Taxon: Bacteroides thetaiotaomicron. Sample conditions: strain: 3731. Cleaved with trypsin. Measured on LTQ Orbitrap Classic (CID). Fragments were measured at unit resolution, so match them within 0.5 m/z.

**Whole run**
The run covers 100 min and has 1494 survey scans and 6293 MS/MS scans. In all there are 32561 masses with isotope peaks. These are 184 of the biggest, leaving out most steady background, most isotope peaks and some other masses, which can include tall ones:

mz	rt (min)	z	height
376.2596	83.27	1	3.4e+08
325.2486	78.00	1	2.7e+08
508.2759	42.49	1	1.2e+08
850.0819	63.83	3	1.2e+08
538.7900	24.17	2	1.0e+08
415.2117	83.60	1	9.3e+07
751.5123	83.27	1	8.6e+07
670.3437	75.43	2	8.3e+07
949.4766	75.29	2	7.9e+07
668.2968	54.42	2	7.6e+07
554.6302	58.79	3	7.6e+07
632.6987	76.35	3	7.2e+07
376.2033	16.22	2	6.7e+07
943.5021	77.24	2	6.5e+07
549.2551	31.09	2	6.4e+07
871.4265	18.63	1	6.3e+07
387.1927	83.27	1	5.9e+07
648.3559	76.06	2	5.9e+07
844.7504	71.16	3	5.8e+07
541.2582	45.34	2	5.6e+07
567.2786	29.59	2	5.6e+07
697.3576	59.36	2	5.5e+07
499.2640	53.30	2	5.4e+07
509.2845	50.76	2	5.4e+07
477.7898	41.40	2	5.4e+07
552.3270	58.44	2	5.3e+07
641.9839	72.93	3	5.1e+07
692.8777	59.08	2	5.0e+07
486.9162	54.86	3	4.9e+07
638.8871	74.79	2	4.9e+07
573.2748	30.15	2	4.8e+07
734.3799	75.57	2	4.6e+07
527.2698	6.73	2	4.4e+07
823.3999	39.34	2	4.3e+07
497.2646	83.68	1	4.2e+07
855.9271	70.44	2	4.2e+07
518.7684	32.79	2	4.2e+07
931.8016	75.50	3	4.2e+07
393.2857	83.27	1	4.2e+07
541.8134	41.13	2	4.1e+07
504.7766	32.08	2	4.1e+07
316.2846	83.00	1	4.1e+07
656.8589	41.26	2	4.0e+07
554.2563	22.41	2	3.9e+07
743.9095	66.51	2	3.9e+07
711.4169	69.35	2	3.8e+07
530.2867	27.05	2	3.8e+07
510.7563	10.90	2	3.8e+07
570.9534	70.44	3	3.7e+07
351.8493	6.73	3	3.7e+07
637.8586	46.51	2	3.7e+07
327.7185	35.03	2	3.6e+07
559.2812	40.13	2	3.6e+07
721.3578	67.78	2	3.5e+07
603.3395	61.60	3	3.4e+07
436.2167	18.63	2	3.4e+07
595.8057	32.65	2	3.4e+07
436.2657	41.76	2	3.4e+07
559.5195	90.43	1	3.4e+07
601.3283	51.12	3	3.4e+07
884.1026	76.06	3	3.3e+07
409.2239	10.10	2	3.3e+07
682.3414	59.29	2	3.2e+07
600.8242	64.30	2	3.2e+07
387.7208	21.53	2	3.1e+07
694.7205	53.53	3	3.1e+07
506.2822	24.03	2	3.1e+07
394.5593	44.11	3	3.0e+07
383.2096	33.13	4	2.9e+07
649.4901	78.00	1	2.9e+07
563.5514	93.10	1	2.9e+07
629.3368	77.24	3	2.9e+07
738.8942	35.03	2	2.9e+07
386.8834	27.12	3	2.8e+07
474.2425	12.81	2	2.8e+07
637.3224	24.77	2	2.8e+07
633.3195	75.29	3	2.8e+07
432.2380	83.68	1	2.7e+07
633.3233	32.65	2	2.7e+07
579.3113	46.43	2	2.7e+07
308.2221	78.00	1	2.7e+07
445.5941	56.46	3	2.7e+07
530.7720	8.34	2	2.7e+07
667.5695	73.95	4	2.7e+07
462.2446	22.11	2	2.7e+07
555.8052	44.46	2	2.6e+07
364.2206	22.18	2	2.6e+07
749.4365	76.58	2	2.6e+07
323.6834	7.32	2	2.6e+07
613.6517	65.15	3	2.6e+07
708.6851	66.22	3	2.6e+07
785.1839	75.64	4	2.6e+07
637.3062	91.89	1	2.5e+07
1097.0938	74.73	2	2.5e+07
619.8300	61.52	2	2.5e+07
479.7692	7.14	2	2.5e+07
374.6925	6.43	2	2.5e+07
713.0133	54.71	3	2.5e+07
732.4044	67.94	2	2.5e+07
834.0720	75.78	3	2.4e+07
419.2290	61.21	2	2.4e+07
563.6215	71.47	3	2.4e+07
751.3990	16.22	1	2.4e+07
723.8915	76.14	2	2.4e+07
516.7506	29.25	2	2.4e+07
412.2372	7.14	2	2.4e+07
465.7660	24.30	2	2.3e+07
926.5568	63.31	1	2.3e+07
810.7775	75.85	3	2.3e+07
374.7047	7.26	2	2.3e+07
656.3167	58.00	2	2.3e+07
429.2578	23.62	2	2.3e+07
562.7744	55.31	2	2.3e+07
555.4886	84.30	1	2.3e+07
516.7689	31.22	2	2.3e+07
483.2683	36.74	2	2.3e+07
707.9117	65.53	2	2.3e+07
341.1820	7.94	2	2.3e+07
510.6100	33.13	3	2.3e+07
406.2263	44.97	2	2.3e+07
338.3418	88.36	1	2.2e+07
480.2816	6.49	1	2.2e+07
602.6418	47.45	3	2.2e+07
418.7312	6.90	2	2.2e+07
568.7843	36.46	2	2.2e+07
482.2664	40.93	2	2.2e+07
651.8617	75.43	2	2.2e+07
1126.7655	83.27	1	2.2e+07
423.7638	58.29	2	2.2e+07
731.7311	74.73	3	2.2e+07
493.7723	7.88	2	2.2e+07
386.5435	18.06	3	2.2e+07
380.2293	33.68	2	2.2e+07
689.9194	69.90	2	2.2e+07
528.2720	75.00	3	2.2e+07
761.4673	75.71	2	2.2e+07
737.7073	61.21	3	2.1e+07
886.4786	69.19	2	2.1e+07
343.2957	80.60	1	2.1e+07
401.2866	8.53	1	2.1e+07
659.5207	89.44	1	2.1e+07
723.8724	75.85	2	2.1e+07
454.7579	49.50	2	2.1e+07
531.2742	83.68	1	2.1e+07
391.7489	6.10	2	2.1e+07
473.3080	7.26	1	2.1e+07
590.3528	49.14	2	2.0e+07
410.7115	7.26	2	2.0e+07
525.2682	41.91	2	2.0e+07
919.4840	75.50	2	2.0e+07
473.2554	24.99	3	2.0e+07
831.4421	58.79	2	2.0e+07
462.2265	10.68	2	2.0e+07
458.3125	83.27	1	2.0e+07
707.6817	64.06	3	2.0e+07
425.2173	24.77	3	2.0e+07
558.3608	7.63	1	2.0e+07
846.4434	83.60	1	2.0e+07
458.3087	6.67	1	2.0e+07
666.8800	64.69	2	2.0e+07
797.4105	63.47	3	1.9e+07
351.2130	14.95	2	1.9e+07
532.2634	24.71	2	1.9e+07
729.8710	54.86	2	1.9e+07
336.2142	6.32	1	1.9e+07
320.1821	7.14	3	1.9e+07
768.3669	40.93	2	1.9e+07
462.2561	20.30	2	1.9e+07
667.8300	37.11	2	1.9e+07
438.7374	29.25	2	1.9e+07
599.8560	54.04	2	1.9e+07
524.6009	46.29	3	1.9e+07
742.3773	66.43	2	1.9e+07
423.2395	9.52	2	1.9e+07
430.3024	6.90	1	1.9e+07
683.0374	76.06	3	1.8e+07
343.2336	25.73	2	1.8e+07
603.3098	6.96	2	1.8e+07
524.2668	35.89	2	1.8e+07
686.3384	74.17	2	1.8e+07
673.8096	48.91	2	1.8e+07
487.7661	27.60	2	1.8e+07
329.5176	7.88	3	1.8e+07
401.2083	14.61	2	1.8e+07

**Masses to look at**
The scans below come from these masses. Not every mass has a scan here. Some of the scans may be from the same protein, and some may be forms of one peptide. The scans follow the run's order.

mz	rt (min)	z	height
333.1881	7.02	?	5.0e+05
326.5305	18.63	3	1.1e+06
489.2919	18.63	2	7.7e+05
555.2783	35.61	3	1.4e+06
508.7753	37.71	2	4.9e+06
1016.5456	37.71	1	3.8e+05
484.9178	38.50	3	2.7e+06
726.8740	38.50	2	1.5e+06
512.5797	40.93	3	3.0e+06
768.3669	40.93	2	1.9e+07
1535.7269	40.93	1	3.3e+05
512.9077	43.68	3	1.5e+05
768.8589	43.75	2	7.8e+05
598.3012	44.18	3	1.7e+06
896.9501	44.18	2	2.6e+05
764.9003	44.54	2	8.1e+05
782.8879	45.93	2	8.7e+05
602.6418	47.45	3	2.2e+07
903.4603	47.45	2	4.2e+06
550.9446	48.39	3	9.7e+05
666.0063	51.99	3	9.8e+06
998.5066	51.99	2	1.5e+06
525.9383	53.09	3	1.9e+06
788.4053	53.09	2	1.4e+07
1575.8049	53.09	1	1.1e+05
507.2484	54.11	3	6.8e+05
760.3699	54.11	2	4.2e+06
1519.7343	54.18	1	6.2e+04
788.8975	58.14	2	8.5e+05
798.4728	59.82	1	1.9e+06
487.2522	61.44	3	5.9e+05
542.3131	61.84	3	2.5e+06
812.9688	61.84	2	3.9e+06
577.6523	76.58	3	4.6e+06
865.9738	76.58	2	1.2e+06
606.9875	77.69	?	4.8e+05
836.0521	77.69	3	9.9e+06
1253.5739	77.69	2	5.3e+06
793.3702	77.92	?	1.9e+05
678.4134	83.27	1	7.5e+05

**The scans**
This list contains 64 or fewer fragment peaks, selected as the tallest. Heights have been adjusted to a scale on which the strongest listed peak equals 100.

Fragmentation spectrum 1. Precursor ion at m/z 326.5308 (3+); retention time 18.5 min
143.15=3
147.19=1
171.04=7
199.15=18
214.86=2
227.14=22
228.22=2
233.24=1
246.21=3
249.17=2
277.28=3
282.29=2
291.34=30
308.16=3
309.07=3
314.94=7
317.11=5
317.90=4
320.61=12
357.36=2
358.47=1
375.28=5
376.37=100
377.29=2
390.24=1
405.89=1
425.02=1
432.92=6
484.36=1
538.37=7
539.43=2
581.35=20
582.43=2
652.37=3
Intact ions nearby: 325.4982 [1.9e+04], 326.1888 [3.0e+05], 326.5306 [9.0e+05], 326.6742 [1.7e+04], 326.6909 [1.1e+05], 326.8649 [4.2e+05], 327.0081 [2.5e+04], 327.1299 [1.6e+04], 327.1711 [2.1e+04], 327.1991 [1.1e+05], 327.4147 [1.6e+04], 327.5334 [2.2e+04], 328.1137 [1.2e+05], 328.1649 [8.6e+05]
Explained peaks: b4^2 or a2 at 199.15; b2 at 227.14; y5^2 at 291.34; b3-H2O at 308.16; prec-H2O^3 at 320.61; y7^2 at 376.37; y8^2 at 432.92; y5 at 581.35; y5 13C at 582.43; y6 at 652.37
Assignment: IIVAPEHAK
Probability correct: 0.99

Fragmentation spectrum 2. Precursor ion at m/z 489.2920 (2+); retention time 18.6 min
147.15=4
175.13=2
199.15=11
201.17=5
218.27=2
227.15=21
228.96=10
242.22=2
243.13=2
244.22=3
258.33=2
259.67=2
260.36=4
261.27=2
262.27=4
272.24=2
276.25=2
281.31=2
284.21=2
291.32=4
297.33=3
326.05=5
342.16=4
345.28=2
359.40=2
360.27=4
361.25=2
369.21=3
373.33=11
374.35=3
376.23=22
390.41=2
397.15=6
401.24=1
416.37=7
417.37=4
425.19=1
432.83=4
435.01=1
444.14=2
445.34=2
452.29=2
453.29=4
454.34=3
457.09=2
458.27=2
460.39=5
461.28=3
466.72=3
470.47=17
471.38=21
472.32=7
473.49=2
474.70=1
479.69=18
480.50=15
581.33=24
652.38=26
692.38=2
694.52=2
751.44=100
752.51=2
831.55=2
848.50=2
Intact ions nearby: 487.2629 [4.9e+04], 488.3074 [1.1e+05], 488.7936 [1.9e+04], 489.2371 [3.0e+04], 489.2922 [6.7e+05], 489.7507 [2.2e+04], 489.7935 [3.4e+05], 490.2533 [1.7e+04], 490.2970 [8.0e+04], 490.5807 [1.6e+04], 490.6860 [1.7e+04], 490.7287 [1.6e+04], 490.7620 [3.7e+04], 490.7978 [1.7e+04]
The same neutral mass as scan 1, at another charge and at about the same time. The peaks in common include that scan's b2, y5, y5^2, y6, y7^2 and y8^2.
Explained peaks: y1 at 147.15; a2 at 199.15; y2-NH3 at 201.17; b2 at 227.15; y5^2 at 291.32; y7^2 at 376.23; y8^2 at 432.83; y5 at 581.33; y6 at 652.38; y7 at 751.44; y7 13C at 752.51
Assignment: IIVAPEHAK
Probability correct: 0.99

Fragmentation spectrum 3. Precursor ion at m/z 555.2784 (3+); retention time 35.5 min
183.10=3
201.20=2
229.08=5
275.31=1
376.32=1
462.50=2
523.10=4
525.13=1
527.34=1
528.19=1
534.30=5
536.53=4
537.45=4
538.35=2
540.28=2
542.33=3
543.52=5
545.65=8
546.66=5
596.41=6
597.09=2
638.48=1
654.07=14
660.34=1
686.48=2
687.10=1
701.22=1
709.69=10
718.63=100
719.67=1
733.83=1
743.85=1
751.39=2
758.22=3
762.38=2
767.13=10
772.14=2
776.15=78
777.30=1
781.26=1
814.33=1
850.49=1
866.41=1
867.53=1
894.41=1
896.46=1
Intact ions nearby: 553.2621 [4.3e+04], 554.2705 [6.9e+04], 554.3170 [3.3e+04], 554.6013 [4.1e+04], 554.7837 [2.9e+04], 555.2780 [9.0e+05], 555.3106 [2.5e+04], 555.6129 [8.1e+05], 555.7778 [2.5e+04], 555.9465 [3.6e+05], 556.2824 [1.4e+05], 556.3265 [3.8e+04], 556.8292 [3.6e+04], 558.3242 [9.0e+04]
Explained peaks: b2 at 229.08; y4-NH3 at 534.30; y10^2 at 596.41; y11^2 at 654.07; b12-H2O^2 at 686.48; y12-H2O^2 at 709.69; y12^2 at 718.63; y6 at 751.39; y13-H2O^2 at 767.13; y13^2 at 776.15
Assignment: IDEDNNLVISM[+15.9949]EKK
Probability correct: 0.99

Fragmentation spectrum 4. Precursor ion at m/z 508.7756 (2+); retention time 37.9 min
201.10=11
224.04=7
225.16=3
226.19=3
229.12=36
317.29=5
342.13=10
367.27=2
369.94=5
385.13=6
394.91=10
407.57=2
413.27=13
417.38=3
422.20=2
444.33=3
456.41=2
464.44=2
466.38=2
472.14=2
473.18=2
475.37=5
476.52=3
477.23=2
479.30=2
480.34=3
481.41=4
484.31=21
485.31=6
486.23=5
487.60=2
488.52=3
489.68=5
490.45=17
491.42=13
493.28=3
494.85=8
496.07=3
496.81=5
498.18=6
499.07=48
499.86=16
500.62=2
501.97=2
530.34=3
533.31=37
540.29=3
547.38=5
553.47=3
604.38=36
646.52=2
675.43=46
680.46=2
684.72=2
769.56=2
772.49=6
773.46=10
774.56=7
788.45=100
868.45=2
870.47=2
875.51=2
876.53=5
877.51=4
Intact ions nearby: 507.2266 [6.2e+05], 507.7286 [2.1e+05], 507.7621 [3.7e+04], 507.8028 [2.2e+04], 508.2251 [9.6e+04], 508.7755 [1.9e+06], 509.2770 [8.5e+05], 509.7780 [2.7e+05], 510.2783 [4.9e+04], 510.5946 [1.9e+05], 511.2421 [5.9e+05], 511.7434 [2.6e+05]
Explained peaks: a2 at 201.10; b2 at 229.12; b3 at 342.13; y8^2 at 394.91; b4 at 413.27; b5-H2O at 466.38; b5 at 484.31; b5 13C at 485.31; y5 at 533.31; y6 at 604.38; y7 at 675.43; y8 at 788.45; b9 at 870.47
Assignment: VELAAPGMTK
Probability correct: 0.99

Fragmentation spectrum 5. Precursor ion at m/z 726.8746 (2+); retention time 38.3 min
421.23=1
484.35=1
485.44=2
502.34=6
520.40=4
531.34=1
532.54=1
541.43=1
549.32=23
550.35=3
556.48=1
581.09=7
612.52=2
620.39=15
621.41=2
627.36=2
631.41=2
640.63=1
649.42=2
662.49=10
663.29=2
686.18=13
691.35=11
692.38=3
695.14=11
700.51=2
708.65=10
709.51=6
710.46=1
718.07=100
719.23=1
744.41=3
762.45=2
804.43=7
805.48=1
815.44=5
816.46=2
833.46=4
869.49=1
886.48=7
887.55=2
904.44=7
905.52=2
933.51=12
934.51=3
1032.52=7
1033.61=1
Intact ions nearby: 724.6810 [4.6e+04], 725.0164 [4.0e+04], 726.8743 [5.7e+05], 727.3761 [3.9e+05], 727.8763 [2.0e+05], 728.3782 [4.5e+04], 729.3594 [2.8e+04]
Explained peaks: b4-H2O at 502.34; b4 at 520.40; y5 at 549.32; y5 13C at 550.35; y11^2 at 581.09; y6 at 620.39; b5 at 649.42; y12^2 at 662.49; y7 at 691.35; y7 13C at 692.38; prec-H2O^2 at 718.07; b6-H2O at 744.41; b6 at 762.45; y8 at 804.43; b7-H2O at 815.44; b7 at 833.46; b8-H2O at 886.48; b8 at 904.44; b8 13C at 905.52; y9 at 933.51; y9 13C at 934.51; y10 at 1032.52; y10 13C at 1033.61
Assignment: EYKVELAAPGM[+15.9949]TK
Probability correct: 0.98

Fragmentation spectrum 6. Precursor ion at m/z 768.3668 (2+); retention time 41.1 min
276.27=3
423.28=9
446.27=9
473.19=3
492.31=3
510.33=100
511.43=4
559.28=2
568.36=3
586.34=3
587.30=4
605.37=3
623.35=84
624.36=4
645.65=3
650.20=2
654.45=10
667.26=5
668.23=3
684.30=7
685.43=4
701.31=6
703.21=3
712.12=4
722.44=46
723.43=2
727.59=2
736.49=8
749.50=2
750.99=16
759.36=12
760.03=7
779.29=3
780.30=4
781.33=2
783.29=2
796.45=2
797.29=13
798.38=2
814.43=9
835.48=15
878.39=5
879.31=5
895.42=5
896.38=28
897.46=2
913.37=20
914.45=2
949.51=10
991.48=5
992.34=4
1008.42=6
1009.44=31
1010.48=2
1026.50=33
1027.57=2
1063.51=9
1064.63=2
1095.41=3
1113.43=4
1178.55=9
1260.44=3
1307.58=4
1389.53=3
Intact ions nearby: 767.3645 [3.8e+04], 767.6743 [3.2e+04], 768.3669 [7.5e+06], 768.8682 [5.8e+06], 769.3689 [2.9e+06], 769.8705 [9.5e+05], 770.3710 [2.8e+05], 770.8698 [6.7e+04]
Explained peaks: y2 at 276.27; y3 at 423.28; b4 at 473.19; y4-H2O at 492.31; y4 at 510.33; y4 13C at 511.43; a5 at 559.28; b5 at 587.30; y5-H2O at 605.37; y5 at 623.35; y5 13C at 624.36; y11^2 at 654.45; b6-NH3 at 684.30; b6-NH3 13C at 685.43; b6 at 701.31; y6 at 722.44; y6 13C at 723.43; prec-H2O^2 at 759.36; b7-H2O at 796.45; b7-NH3 at 797.29; b7-NH3 13C at 798.38; b7 at 814.43; y7 at 835.48; b8-H2O at 895.42; b8-NH3 at 896.38; b8-NH3 13C at 897.46; b8 at 913.37; b8 13C at 914.45; y8 at 949.51; b9-NH3 at 1009.44; b9-NH3 13C at 1010.48; b9 at 1026.50; b9 13C at 1027.57; y9 at 1063.51; y9 13C at 1064.63; b10 at 1113.43; y10 at 1178.55; y11 at 1307.58; b12 at 1389.53
Assignment: IDEDNNLVISM[+15.9949]EK
Probability correct: 0.99

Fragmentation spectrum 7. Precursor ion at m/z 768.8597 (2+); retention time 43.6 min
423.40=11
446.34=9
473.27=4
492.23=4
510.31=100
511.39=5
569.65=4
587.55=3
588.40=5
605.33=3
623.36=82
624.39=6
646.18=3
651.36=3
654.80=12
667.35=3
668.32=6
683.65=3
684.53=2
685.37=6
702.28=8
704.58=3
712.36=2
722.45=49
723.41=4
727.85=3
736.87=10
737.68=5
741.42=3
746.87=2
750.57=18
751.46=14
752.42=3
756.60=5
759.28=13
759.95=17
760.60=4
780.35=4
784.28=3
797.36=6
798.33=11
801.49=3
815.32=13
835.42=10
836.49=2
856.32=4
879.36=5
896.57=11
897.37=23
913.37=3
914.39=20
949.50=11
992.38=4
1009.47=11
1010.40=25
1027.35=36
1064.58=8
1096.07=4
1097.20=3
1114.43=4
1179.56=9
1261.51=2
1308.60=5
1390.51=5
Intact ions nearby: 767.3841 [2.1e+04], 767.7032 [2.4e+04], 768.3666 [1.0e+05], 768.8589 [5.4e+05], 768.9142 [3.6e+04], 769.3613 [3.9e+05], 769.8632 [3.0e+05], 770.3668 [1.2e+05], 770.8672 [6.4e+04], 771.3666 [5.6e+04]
Relative to scan 6, the neutral mass is about 0.99 Da heavier. The peaks in common include scan 6's b4, y3, y4, y5, y6, y7, y8 and y11^2.
Explained peaks: y3 at 423.40; b4 at 473.27; y4-H2O at 492.23; y4 at 510.31; y4 13C at 511.39; y5-H2O at 605.33; y5 at 623.36; y5 13C at 624.39; y11^2 at 654.80; b6 at 702.28; y12^2 at 712.36; y6 at 722.45; y6 13C at 723.41; prec-H2O^2 at 759.95; b7-H2O at 797.36; b7-NH3 at 798.33; b7 at 815.32; y7 at 835.42; y7 13C at 836.49; b8-NH3 at 897.37; b8 at 914.39; y8 at 949.50; b9-H2O at 1009.47; b9-NH3 at 1010.40; b9 at 1027.35; y9 at 1064.58; b10 at 1114.43; y10 at 1179.56; b11 at 1261.51; y11 at 1308.60; b12 at 1390.51
Assignment: IDEDN[+0.9840]NLVISM[+15.9949]EK
Probability correct: 0.95

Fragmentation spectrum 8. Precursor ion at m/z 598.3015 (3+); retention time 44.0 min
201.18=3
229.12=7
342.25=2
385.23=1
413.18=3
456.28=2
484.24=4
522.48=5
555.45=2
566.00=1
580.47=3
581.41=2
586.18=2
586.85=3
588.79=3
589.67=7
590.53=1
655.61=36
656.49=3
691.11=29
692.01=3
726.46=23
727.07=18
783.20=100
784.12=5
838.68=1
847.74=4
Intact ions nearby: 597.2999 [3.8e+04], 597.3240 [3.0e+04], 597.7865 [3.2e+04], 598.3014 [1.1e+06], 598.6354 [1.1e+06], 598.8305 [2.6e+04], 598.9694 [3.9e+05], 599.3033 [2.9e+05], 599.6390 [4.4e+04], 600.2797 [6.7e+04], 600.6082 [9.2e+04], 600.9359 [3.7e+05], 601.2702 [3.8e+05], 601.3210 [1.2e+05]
Relative to scan 4, this peptide measures about 776.35 Da heavier. The peaks in common include scan 4's b2, b3, b4 and b5. Moved by the same mass, divided by the ion's charge: that scan's y8^2 to 783.20 (y14^2 here).
Explained peaks: a2 at 201.18; b2 at 229.12; b3 at 342.25; b4 at 413.18; b5 at 484.24; y14^3 at 522.48; y11^2 at 655.61; y12^2 at 691.11; y13^2 at 726.46; y14^2 at 783.20; y15^2 at 847.74
Assignment: VELAAPGM[+15.9949]TKEDFNVR
Probability correct: 0.90

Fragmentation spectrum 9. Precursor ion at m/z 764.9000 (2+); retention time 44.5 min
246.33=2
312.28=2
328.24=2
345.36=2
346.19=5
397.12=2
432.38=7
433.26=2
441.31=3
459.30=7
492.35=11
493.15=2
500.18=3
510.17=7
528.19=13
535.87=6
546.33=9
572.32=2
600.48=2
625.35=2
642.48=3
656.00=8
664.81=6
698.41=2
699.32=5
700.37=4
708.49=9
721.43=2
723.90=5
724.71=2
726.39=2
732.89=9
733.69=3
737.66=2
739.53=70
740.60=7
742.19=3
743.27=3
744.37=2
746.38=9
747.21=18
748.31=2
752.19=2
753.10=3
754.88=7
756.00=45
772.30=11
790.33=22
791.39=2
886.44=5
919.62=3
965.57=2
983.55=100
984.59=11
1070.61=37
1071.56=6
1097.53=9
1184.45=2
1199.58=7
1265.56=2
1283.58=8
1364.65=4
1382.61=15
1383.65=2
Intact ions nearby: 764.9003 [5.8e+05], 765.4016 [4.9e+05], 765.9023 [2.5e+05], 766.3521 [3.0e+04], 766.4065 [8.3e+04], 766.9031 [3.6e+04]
Explained peaks: y2 at 246.33; b3-H2O at 312.28; y3-NH3 at 328.24; y3 at 345.36; y4 at 432.38; y4 13C at 433.26; b4-H2O at 441.31; b4 at 459.30; y9^2 at 492.35; b5-H2O at 528.19; y10^2 at 535.87; b5 at 546.33; y11^2 at 600.48; y6 at 642.48; y12-H2O^2 at 656.00; y12^2 at 664.81; y13^2 at 708.49; y7-H2O at 721.43; y7 at 739.53; y7 13C at 740.60; prec-H2O^2 at 756.00; b7-H2O at 772.30; b7 at 790.33; b7 13C at 791.39; y8 at 886.44; y9-H2O at 965.57; y9 at 983.55; y10 at 1070.61; y10 13C at 1071.56; b10 at 1097.53; b11 at 1184.45; y11 at 1199.58; b12-H2O at 1265.56; b12 at 1283.58; b13-H2O at 1364.65; b13 at 1382.61; b13 13C at 1383.65
Assignment: ISEESPM[+15.9949]PPLSVVK
Probability correct: 0.99

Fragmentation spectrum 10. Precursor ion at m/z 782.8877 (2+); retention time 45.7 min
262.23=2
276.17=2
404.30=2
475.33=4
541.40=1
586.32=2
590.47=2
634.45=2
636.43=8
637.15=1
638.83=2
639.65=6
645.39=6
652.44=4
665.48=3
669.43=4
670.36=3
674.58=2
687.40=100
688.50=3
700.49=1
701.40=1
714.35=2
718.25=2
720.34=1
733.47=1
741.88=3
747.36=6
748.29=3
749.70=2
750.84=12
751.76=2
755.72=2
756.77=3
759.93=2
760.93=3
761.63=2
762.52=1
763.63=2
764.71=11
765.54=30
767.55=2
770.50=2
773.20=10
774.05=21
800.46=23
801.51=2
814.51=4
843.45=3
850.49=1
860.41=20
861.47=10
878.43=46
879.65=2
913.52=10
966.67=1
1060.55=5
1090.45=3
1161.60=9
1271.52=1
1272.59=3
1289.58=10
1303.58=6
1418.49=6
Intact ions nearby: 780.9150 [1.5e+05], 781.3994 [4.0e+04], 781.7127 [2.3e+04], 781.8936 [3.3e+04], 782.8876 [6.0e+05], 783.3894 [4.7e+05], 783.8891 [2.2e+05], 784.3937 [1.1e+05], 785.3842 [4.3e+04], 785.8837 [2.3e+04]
Explained peaks: b2 at 276.17; y4 at 475.33; y11-H2O^2 at 636.43; y11^2 at 645.39; b5 at 652.44; y6-H2O at 669.43; y6 at 687.40; y6 13C at 688.50; b6-H2O at 747.36; b6 at 765.54; prec-H2O^2 at 774.05; y7 at 800.46; y7 13C at 801.51; b7-H2O at 860.41; b7 at 878.43; y8 at 913.52; y9 at 1060.55; b9 at 1090.45; y10 at 1161.60; y11-NH3 at 1272.59; y11 at 1289.58; b11 at 1303.58; b12 at 1418.49
Assignment: FQQTM[+15.9949]ILPDNVDK
Probability correct: 0.99

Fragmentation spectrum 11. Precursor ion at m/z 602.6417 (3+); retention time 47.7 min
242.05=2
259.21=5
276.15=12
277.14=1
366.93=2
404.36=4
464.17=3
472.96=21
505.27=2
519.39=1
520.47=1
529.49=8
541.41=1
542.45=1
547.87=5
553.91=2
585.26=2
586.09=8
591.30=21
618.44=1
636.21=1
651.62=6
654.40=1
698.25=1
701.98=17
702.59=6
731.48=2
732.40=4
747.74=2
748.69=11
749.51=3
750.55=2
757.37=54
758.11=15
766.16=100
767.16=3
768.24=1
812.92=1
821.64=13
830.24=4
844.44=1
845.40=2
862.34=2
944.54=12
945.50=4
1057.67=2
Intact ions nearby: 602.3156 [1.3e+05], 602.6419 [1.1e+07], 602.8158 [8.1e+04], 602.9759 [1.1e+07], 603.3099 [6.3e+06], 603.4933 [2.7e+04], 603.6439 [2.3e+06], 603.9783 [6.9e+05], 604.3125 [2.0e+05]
Explained peaks: b2 or y2 at 276.15; y6^2 at 366.93; y3 at 404.36; y8^2 at 472.96; y14^3 at 553.91; y11^2 at 651.62; y12^2 or b12^2 at 701.98; y13^2 or b13^2 at 766.16; b14-H2O^2 or y14-NH3^2 at 821.64; y8 at 944.54; y8 13C at 945.50
Assignment: FQQTMILPDNVDKEK
Probability correct: 0.99

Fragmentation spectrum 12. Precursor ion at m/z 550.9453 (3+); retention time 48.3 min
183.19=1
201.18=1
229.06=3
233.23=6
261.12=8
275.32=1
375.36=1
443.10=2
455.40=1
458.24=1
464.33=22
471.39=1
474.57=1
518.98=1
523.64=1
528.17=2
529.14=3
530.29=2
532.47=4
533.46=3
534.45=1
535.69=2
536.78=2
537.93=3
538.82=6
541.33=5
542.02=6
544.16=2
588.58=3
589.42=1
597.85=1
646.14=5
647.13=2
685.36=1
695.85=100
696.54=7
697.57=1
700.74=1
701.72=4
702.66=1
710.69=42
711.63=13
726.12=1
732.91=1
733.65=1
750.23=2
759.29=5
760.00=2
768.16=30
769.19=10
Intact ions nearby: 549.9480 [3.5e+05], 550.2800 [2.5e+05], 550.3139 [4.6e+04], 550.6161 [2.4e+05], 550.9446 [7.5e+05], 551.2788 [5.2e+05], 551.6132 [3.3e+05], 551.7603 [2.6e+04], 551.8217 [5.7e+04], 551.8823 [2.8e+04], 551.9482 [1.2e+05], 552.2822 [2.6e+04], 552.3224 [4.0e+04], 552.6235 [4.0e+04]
Explained peaks: b2 at 229.06; y12^2 at 710.69; y13^2 at 768.16
Assignment: IDEDNN[+0.9840]LVISMEKK as its M+2 isotope
Probability correct: 0.65
Other contenders: IDEDN[+0.9840]NLVISMEKK as its M+2 isotope (0.20)

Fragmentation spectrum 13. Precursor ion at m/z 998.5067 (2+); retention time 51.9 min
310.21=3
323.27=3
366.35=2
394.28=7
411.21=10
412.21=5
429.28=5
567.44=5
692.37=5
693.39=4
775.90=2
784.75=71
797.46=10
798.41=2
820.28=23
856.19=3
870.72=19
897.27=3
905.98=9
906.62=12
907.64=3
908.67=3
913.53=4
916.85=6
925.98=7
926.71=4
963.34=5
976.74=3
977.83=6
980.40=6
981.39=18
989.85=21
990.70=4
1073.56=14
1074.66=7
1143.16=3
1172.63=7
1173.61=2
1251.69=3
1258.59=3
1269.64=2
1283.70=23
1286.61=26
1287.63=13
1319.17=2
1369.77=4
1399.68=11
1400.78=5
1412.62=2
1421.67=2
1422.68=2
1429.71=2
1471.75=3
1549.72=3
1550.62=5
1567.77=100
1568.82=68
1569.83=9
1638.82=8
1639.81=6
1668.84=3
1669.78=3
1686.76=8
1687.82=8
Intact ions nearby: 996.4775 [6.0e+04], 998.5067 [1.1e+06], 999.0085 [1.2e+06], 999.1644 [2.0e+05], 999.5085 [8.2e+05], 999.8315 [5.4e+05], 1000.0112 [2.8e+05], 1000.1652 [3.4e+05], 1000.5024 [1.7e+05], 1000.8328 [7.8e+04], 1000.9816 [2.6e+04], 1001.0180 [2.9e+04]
Explained peaks: y2 at 310.21; b5-H2O at 411.21; b5 at 429.28; y4 at 567.44; b8-H2O at 692.37; y13^2 at 784.75; y6 at 797.46; y6 13C at 798.41; y14^2 at 820.28; y15^2 at 870.72; y16^2 at 905.98; y8 at 1073.56; y8 13C at 1074.66; y9 at 1172.63; y9 13C at 1173.61; y10-NH3 at 1269.64; b13-NH3 at 1283.70; y10 at 1286.61; y10 13C at 1287.63; y11 at 1399.68; y11 13C at 1400.78; b14-NH3 at 1412.62; b14 at 1429.71; y13-H2O at 1549.72; y13 at 1567.77; y13 13C at 1568.82; y14 at 1638.82; y14 13C at 1639.81; b16-H2O at 1668.84; b16 at 1686.76; b16 13C at 1687.82
Assignment: ANATAPAINVFETEKEYK
Probability correct: 0.99

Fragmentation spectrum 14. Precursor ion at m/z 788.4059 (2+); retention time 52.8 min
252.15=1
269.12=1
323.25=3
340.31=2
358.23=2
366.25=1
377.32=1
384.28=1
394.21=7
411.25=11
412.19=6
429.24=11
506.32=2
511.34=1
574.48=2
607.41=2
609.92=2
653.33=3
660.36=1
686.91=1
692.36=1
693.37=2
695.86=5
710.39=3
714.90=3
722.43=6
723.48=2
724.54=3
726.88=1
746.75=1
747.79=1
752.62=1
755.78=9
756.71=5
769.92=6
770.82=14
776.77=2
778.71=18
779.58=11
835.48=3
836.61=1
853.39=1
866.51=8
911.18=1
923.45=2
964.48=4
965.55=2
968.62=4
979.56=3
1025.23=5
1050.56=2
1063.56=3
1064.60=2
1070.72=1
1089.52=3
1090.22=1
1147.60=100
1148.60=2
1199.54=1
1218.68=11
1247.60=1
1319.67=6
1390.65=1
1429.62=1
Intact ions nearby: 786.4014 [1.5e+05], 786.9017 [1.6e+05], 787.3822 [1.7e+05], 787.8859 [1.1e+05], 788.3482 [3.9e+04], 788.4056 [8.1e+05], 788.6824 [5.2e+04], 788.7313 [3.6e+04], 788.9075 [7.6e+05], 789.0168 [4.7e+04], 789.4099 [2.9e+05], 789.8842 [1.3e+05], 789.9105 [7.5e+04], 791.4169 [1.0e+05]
Against scan 13, this peptide measures about 420.20 Da lighter. Shared peaks include scan 13's b5. Moved by the same mass, divided by the ion's charge: scan 13's y8 to 653.33 (y5 here), y10 to 866.51 (y7 here), y11 to 979.56 (y8 here), y13 to 1147.60 (y10 here), y13^2 to 574.48 (y10^2 here).
Explained peaks: b5-H2O at 411.25; b5 at 429.24; y4 at 506.32; y10^2 at 574.48; y11^2 at 609.92; y5 at 653.33; b8-NH3 at 693.37; y13^2 at 695.86; b8 at 710.39; y7 at 866.51; y8 at 979.56; y10 at 1147.60; y10 13C at 1148.60; y11 at 1218.68; y12 at 1319.67
Assignment: ANATAPAINVFETEK
Probability correct: 0.99

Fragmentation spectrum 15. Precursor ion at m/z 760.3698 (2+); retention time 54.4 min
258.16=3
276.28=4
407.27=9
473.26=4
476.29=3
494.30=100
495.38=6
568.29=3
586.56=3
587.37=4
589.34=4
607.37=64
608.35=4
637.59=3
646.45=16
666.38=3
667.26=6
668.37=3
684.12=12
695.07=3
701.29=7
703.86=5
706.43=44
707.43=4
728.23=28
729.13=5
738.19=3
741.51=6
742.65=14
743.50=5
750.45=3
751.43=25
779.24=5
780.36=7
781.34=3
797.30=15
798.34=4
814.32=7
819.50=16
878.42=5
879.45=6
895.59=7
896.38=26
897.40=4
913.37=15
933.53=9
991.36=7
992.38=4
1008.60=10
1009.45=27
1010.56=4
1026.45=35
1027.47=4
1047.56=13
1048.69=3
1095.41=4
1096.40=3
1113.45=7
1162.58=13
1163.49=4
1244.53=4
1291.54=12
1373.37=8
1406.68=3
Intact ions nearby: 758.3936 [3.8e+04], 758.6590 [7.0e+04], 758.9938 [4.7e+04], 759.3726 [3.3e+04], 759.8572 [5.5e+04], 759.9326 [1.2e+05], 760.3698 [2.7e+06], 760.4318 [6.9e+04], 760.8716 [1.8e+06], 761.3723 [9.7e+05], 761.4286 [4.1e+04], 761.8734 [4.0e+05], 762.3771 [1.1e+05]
Relative to scan 6, the neutral mass is about 15.99 Da lighter. The peaks in common include scan 6's b4, b5, b6, b7, b8, b9, b10 and y2. Moved by the same mass: scan 6's b12 to 1373.37, y3 to 407.27, y4 to 494.30, y5 to 607.37, y6 to 706.43.
Explained peaks: y2-H2O at 258.16; y2 at 276.28; y3 at 407.27; b4 at 473.26; y4-H2O at 476.29; y4 at 494.30; y4 13C at 495.38; b5 at 587.37; y5-H2O at 589.34; y5 at 607.37; y5 13C at 608.35; y11^2 at 646.45; b6-NH3 at 684.12; b6 at 701.29; y12^2 at 703.86; y6 at 706.43; y6 13C at 707.43; prec-H2O^2 at 751.43; b7-NH3 at 797.30; b7-NH3 13C at 798.34; b7 at 814.32; y7 at 819.50; b8-NH3 at 896.38; b8-NH3 13C at 897.40; b8 at 913.37; y8 at 933.53; b9-H2O at 1008.60; b9-NH3 at 1009.45; b9-NH3 13C at 1010.56; b9 at 1026.45; b9 13C at 1027.47; y9 at 1047.56; y9 13C at 1048.69; b10-H2O at 1095.41; b10 at 1113.45; y10 at 1162.58; y10 13C at 1163.49; b11 at 1244.53; y11 at 1291.54; b12 at 1373.37; y12 at 1406.68
Assignment: IDEDNNLVISMEK
Probability correct: 0.99

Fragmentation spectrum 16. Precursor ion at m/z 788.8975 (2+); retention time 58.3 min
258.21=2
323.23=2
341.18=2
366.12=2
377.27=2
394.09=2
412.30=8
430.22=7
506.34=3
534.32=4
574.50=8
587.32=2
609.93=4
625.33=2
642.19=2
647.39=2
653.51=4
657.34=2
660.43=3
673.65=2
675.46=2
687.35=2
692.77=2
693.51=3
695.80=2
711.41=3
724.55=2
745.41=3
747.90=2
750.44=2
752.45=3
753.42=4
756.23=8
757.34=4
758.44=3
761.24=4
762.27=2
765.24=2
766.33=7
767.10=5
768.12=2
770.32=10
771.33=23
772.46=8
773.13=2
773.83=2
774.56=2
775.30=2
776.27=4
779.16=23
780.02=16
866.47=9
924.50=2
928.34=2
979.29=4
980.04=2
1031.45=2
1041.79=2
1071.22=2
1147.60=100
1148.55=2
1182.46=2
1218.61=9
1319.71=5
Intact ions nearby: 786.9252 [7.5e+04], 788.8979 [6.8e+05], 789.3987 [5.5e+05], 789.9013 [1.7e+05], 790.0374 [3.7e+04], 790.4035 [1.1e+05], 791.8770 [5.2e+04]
Against scan 14, the neutral mass is about 0.98 Da heavier. Shared peaks include scan 14's y4, y7, y10, y10^2, y11, y11^2 and y12.
Explained peaks: b4-H2O at 341.18; y3 at 377.27; b5-H2O at 412.30; b5 at 430.22; y4 at 506.34; y10^2 at 574.50; y11^2 at 609.93; y12^2 at 660.43; b8-H2O at 693.51; b8 at 711.41; y6 at 752.45; y14^2 at 753.42; y7 at 866.47; b10 at 924.50; y10 at 1147.60; y10 13C at 1148.55; y11 at 1218.61; y12 at 1319.71
Assignment: AN[+0.9840]ATAPAINVFETEK
Probability correct: 0.98

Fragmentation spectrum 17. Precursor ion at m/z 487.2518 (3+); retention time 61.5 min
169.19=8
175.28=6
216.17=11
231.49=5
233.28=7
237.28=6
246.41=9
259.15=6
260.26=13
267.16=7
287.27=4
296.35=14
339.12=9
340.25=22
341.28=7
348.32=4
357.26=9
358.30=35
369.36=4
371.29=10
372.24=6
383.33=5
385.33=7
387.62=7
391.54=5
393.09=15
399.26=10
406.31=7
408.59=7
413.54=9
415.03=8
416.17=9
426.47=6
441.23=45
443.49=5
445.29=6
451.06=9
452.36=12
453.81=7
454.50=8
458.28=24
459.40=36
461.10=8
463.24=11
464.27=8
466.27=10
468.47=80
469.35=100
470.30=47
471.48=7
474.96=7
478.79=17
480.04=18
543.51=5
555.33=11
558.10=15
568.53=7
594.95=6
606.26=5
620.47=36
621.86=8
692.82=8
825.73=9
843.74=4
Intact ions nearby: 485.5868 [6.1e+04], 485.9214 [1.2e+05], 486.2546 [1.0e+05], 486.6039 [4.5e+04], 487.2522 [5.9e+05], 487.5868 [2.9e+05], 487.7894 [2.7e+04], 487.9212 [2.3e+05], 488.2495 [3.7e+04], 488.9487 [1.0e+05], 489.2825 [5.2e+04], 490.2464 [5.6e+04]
Explained peaks: none
Assignment: no peptide assigned

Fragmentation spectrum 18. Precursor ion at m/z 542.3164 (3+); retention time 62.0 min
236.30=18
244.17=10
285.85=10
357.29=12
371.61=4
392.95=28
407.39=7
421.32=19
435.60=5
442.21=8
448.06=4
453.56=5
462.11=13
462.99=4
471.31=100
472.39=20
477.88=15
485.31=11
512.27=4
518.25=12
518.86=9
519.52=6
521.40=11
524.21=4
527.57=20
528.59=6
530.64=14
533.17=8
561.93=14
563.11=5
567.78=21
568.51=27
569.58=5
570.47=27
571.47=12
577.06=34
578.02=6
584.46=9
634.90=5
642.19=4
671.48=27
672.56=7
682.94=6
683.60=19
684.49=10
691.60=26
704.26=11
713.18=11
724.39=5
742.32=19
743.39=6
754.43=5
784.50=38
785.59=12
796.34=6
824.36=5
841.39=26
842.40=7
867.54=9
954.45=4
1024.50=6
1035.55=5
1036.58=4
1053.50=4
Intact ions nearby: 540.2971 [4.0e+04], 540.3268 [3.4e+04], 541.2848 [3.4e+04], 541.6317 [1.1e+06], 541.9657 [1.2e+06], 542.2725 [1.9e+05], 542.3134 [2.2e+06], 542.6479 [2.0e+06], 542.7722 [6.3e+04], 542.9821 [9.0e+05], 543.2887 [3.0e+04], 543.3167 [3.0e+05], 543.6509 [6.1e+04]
Explained peaks: y2 at 244.17; y3 at 357.29; b8^2 at 371.61; y7^2 at 392.95; b9^2 at 421.32; b10^2 at 477.88; y4 at 485.31; b11-H2O^2 at 512.27; b11^2 at 521.40; b12-H2O^2 at 561.93; y5 at 584.46; b13^2 at 634.90; y12^2 at 642.19; y6 at 671.48; y6 13C at 672.56; b14^2 at 691.60; y14^2 at 713.18; b8-H2O at 724.39; b8 at 742.32; b8 13C at 743.39; y7 at 784.50; y7 13C at 785.59; b9 at 841.39; b9 13C at 842.40; b10 at 954.45; b11-NH3 at 1024.50
Assignment: ISAAVENGVLSVQLPK
Probability correct: 0.99

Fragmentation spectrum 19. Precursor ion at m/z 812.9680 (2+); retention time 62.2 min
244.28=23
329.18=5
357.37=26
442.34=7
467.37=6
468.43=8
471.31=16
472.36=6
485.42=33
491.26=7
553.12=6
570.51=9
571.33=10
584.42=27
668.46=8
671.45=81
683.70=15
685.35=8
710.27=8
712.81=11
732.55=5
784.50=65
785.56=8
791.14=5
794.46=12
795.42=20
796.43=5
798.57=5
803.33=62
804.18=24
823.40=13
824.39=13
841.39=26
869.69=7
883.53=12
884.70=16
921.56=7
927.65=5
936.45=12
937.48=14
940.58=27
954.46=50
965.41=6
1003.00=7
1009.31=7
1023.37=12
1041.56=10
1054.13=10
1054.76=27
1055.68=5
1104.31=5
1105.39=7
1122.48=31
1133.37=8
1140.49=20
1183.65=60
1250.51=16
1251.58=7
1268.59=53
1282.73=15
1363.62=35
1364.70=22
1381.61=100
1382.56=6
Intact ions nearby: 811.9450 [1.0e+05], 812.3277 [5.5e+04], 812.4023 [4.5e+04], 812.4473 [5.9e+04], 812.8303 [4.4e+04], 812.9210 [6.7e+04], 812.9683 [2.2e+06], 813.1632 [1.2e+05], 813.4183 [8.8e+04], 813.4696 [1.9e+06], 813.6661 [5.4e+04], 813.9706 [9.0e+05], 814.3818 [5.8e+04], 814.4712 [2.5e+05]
The same neutral mass as scan 18, in a different charge state and at about the same time. Shared peaks include scan 18's b9, b10, y3, y4, y5, y6, y7 and y14^2.
Explained peaks: y2 or a3 at 244.28; y3 at 357.37; y4-H2O at 467.37; y4-NH3 at 468.43; y4 at 485.42; b6-H2O at 553.12; b6 at 571.33; y5 at 584.42; y6 at 671.45; b7 at 685.35; y14^2 at 712.81; y7 at 784.50; y7 13C at 785.56; b9-H2O at 823.40; b9-NH3 at 824.39; b9 at 841.39; y8 at 883.53; b10-H2O at 936.45; b10-NH3 at 937.48; y9 at 940.58; b10 at 954.46; b11 at 1041.56; y10 at 1054.76; y10 13C at 1055.68; b12-H2O at 1122.48; b12 at 1140.49; y11 at 1183.65; b13 at 1268.59; y12 at 1282.73; b14-H2O at 1363.62; b14 at 1381.61; b14 13C at 1382.56
Assignment: ISAAVENGVLSVQLPK
Probability correct: 0.99

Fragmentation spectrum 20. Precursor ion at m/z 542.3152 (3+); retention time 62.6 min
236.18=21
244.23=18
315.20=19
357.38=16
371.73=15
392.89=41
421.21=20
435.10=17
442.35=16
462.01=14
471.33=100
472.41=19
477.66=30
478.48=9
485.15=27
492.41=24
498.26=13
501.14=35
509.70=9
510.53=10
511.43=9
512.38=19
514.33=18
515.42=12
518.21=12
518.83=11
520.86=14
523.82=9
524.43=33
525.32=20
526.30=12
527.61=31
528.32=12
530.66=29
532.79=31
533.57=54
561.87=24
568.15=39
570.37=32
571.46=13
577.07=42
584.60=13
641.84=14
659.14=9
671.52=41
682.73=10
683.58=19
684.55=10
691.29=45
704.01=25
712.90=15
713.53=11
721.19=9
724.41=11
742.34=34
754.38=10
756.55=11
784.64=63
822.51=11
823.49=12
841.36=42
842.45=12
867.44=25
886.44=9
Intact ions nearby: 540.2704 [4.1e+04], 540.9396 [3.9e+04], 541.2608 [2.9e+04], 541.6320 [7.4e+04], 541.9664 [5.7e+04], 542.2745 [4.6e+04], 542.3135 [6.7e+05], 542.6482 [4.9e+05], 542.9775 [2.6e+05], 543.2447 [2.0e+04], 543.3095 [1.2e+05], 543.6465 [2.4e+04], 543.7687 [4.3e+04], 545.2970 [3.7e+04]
Same neutral mass as scan 19, at another charge and at about the same time. The peaks in common include scan 19's b9, y3, y4, y6, y7 and y14^2.
Explained peaks: y2 at 244.23; y3 at 357.38; b8^2 at 371.73; y7^2 at 392.89; b9^2 at 421.21; y8^2 or b5 at 442.35; b10^2 at 477.66; y4 at 485.15; y10^2 at 527.61; y12^2 at 641.84; y6 at 671.52; b14^2 at 691.29; y14^2 at 712.90; b8 at 742.34; y15^2 at 756.55; y7 at 784.64; b9 at 841.36; b9 13C at 842.45
Assignment: ISAAVENGVLSVQLPK
Probability correct: 0.99

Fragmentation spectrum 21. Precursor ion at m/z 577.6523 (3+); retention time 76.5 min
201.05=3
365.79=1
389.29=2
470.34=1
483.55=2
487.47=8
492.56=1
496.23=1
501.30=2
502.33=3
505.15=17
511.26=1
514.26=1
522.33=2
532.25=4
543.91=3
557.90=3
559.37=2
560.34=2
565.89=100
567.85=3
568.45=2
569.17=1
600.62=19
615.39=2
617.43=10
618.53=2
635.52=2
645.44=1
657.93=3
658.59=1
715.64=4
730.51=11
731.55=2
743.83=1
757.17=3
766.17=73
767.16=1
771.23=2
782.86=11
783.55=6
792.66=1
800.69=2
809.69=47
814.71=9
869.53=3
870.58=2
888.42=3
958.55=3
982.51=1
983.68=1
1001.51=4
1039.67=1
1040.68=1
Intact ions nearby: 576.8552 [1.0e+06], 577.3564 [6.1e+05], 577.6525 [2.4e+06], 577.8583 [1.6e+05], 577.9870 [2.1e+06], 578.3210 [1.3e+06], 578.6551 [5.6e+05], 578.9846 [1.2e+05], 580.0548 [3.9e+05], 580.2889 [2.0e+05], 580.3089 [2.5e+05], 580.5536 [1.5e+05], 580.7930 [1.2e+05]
Explained peaks: b2 at 201.05; y4 at 502.33; y13-H2O^3 at 505.15; b5 at 532.25; y9^2 at 543.91; b10^2 at 557.90; y10^2 at 600.62; b11^2 at 615.39; y5 at 617.43; y5 13C at 618.53; y11^2 at 657.93; y12^2 at 715.64; y6 at 730.51; y6 13C at 731.55; y13^2 at 766.17; y14^2 at 809.69; b8 at 888.42; y8 at 958.55; b9 at 1001.51
Assignment: ISTDDLKDIIDLIEK
Probability correct: 0.99

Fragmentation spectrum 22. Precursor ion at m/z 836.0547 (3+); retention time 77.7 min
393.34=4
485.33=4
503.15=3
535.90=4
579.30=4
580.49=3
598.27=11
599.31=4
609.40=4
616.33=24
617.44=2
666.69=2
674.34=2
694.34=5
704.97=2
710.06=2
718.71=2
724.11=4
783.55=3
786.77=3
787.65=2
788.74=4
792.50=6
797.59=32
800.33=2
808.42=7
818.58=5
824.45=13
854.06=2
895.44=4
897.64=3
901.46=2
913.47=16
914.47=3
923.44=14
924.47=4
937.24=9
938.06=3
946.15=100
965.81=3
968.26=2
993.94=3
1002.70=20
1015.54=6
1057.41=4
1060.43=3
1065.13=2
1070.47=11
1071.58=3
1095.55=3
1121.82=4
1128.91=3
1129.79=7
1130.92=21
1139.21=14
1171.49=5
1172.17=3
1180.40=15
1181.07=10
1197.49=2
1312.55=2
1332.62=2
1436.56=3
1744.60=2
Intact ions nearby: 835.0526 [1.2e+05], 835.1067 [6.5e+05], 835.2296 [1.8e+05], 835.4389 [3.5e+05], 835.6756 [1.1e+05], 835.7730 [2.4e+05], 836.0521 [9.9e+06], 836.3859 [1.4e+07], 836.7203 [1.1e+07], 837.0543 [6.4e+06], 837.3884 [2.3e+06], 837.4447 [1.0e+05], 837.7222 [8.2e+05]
Explained peaks: y3 at 393.34; b4 at 503.15; y8^2 at 535.90; y4 at 579.30; b5-H2O at 598.27; y9^2 at 609.40; b5 at 616.33; b5 13C at 617.44; y5 at 694.34; b13^2 at 792.50; y12^2 at 797.59; b7 at 800.33; y6 at 808.42; y13^2 at 854.06; b8-H2O at 895.44; y14^2 at 897.64; b8 at 913.47; b8 13C at 914.47; y7 at 923.44; y7 13C at 924.47; y15-H2O^2 or y15-NH3^2 at 937.24; y15^2 at 946.15; y16^2 at 1002.70; b17^2 at 1057.41; b9 at 1060.43; y8 at 1070.47; y8 13C at 1071.58; y17^2 at 1095.55; b18^2 at 1130.92; y18^2 at 1139.21; b19-H2O^2 at 1171.49; b19^2 at 1180.40; y10 at 1332.62; b12 at 1436.56
Assignment: TQSWLPSIFNDFFDNDWM[+15.9949]VK
Probability correct: 0.99

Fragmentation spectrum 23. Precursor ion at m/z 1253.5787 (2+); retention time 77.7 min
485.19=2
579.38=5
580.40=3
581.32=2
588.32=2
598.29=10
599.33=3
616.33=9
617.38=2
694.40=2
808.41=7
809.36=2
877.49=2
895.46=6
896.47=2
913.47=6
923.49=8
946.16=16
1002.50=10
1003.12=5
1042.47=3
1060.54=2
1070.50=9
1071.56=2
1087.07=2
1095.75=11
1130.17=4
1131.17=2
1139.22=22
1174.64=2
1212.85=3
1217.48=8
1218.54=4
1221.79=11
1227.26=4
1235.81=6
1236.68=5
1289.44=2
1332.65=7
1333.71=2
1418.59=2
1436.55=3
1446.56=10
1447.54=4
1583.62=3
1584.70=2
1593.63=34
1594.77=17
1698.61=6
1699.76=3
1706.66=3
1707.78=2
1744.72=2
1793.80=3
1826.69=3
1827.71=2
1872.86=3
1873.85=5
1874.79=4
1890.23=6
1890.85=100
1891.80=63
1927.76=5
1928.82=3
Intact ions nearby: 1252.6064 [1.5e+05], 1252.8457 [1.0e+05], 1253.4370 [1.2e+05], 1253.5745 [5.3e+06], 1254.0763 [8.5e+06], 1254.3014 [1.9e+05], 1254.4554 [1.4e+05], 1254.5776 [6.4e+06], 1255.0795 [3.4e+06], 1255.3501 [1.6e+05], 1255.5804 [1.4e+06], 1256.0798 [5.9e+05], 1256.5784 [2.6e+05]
The same neutral mass as scan 22, in a different charge state and at about the same time. Recurring here: that scan's y6, y7, y8, y10, y15^2, y16^2, y17^2 and y18^2.
Explained peaks: b4-H2O at 485.19; y4 at 579.38; a5 at 588.32; b5-H2O at 598.29; b5 at 616.33; b5 13C at 617.38; y5 at 694.40; y6 at 808.41; y6 13C at 809.36; b8-H2O at 895.46; b8 at 913.47; y7 at 923.49; y15^2 at 946.16; y16^2 at 1002.50; b9-H2O at 1042.47; b9 at 1060.54; y8 at 1070.50; y8 13C at 1071.56; y17^2 at 1095.75; y18^2 at 1139.22; b10 at 1174.64; y9 at 1217.48; y9 13C at 1218.54; b11 at 1289.44; y10 at 1332.65; y10 13C at 1333.71; b12-H2O at 1418.59; b12 at 1436.55; y11 at 1446.56; y11 13C at 1447.54; b13 at 1583.62; b13 13C at 1584.70; y12 at 1593.63; y12 13C at 1594.77; b14 at 1698.61; b14 13C at 1699.76; y13 at 1706.66; y13 13C at 1707.78; y14 at 1793.80; y15-H2O at 1872.86; y15-NH3 at 1873.85; y15-NH3 13C at 1874.79; y15 at 1890.85; y15 13C at 1891.80; b16 at 1927.76; b16 13C at 1928.82
Assignment: TQSWLPSIFNDFFDNDWM[+15.9949]VK
Probability correct: 0.98

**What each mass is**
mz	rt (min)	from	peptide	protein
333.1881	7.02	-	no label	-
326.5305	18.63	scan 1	IIVAPEHAK	DUF3467 domain-containing protein (A0A679HP80)
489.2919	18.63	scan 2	IIVAPEHAK	DUF3467 domain-containing protein (A0A679HP80)
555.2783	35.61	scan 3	IDEDNNLVISM[+15.9949]EKK	Heat shock protein Hsp20 (A0A174RZ40)
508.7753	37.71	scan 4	VELAAPGMTK	Heat shock protein Hsp20 (A0A174RZ40)
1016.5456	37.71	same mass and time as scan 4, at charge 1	VELAAPGMTK	Heat shock protein Hsp20 (A0A174RZ40)
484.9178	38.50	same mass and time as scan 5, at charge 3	EYKVELAAPGM[+15.9949]TK	Heat shock protein Hsp20 (A0A174RZ40)
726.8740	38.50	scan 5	EYKVELAAPGM[+15.9949]TK	Heat shock protein Hsp20 (A0A174RZ40)
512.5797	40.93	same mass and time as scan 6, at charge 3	IDEDNNLVISM[+15.9949]EK	Heat shock protein Hsp20 (A0A174RZ40)
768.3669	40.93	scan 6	IDEDNNLVISM[+15.9949]EK	Heat shock protein Hsp20 (A0A174RZ40)
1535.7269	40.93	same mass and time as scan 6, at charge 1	IDEDNNLVISM[+15.9949]EK	Heat shock protein Hsp20 (A0A174RZ40)
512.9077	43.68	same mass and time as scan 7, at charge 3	IDEDN[+0.9840]NLVISM[+15.9949]EK	Heat shock protein Hsp20 (A0A174RZ40)
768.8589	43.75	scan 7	IDEDN[+0.9840]NLVISM[+15.9949]EK	Heat shock protein Hsp20 (A0A174RZ40)
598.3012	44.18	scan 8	VELAAPGM[+15.9949]TKEDFNVR	Heat shock protein Hsp20 (A0A174RZ40)
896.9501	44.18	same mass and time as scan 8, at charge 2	VELAAPGM[+15.9949]TKEDFNVR	Heat shock protein Hsp20 (A0A174RZ40)
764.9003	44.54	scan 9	ISEESPM[+15.9949]PPLSVVK	DUF3467 domain-containing protein (A0A679HP80)
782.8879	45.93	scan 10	FQQTM[+15.9949]ILPDNVDK	Heat shock protein Hsp20 (A0A174RZ40)
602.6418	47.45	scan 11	FQQTMILPDNVDKEK	Heat shock protein Hsp20 (A0A174RZ40)
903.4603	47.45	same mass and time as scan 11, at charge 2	FQQTMILPDNVDKEK	Heat shock protein Hsp20 (A0A174RZ40)
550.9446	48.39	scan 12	IDEDNN[+0.9840]LVISMEKK as its M+2 isotope (uncertain)	Heat shock protein Hsp20 (A0A174RZ40)
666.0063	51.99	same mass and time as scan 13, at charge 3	ANATAPAINVFETEKEYK	Heat shock protein Hsp20 (A0A174RZ40)
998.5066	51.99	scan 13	ANATAPAINVFETEKEYK	Heat shock protein Hsp20 (A0A174RZ40)
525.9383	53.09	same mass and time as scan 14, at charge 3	ANATAPAINVFETEK	Heat shock protein Hsp20 (A0A174RZ40)
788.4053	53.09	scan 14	ANATAPAINVFETEK	Heat shock protein Hsp20 (A0A174RZ40)
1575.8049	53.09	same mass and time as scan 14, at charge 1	ANATAPAINVFETEK	Heat shock protein Hsp20 (A0A174RZ40)
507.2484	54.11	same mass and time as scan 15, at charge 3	IDEDNNLVISMEK	Heat shock protein Hsp20 (A0A174RZ40)
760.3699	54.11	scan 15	IDEDNNLVISMEK	Heat shock protein Hsp20 (A0A174RZ40)
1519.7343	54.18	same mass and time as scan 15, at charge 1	IDEDNNLVISMEK	Heat shock protein Hsp20 (A0A174RZ40)
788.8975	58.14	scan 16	AN[+0.9840]ATAPAINVFETEK	Heat shock protein Hsp20 (A0A174RZ40)
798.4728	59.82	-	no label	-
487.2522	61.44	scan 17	no label	-
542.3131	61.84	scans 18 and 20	ISAAVENGVLSVQLPK	Heat shock protein Hsp20 (A0A174RZ40)
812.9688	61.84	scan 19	ISAAVENGVLSVQLPK	Heat shock protein Hsp20 (A0A174RZ40)
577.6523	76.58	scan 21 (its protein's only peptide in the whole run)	ISTDDLKDIIDLIEK	BlaI/MecI/CopY family transcriptional regulator (A0A0N7I9H1) (rests on one peptide)
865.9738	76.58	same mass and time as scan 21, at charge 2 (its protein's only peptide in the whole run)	ISTDDLKDIIDLIEK	BlaI/MecI/CopY family transcriptional regulator (A0A0N7I9H1) (rests on one peptide)
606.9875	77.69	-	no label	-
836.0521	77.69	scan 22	TQSWLPSIFNDFFDNDWM[+15.9949]VK	Heat shock protein Hsp20 (A0A174RZ40)
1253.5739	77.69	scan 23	TQSWLPSIFNDFFDNDWM[+15.9949]VK	Heat shock protein Hsp20 (A0A174RZ40)
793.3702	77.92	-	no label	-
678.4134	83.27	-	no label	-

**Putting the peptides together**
- Scans 1, 2 and 9: 2 peptides of DUF3467 domain-containing protein (BatF92_39790, A0A679HP80). These scans cover residues 82-90 and 112-125 of its 128 residues.
- Scans 3, 4, 5, 6, 7, 8, 10, 11, 12, 13, 14, 15, 16, 18, 19, 20, 22 and 23: 11 peptides of Heat shock protein Hsp20 (ERS852557_02001, A0A174RZ40). These scans cover residues 7-74 and 96-126 of its 142 residues.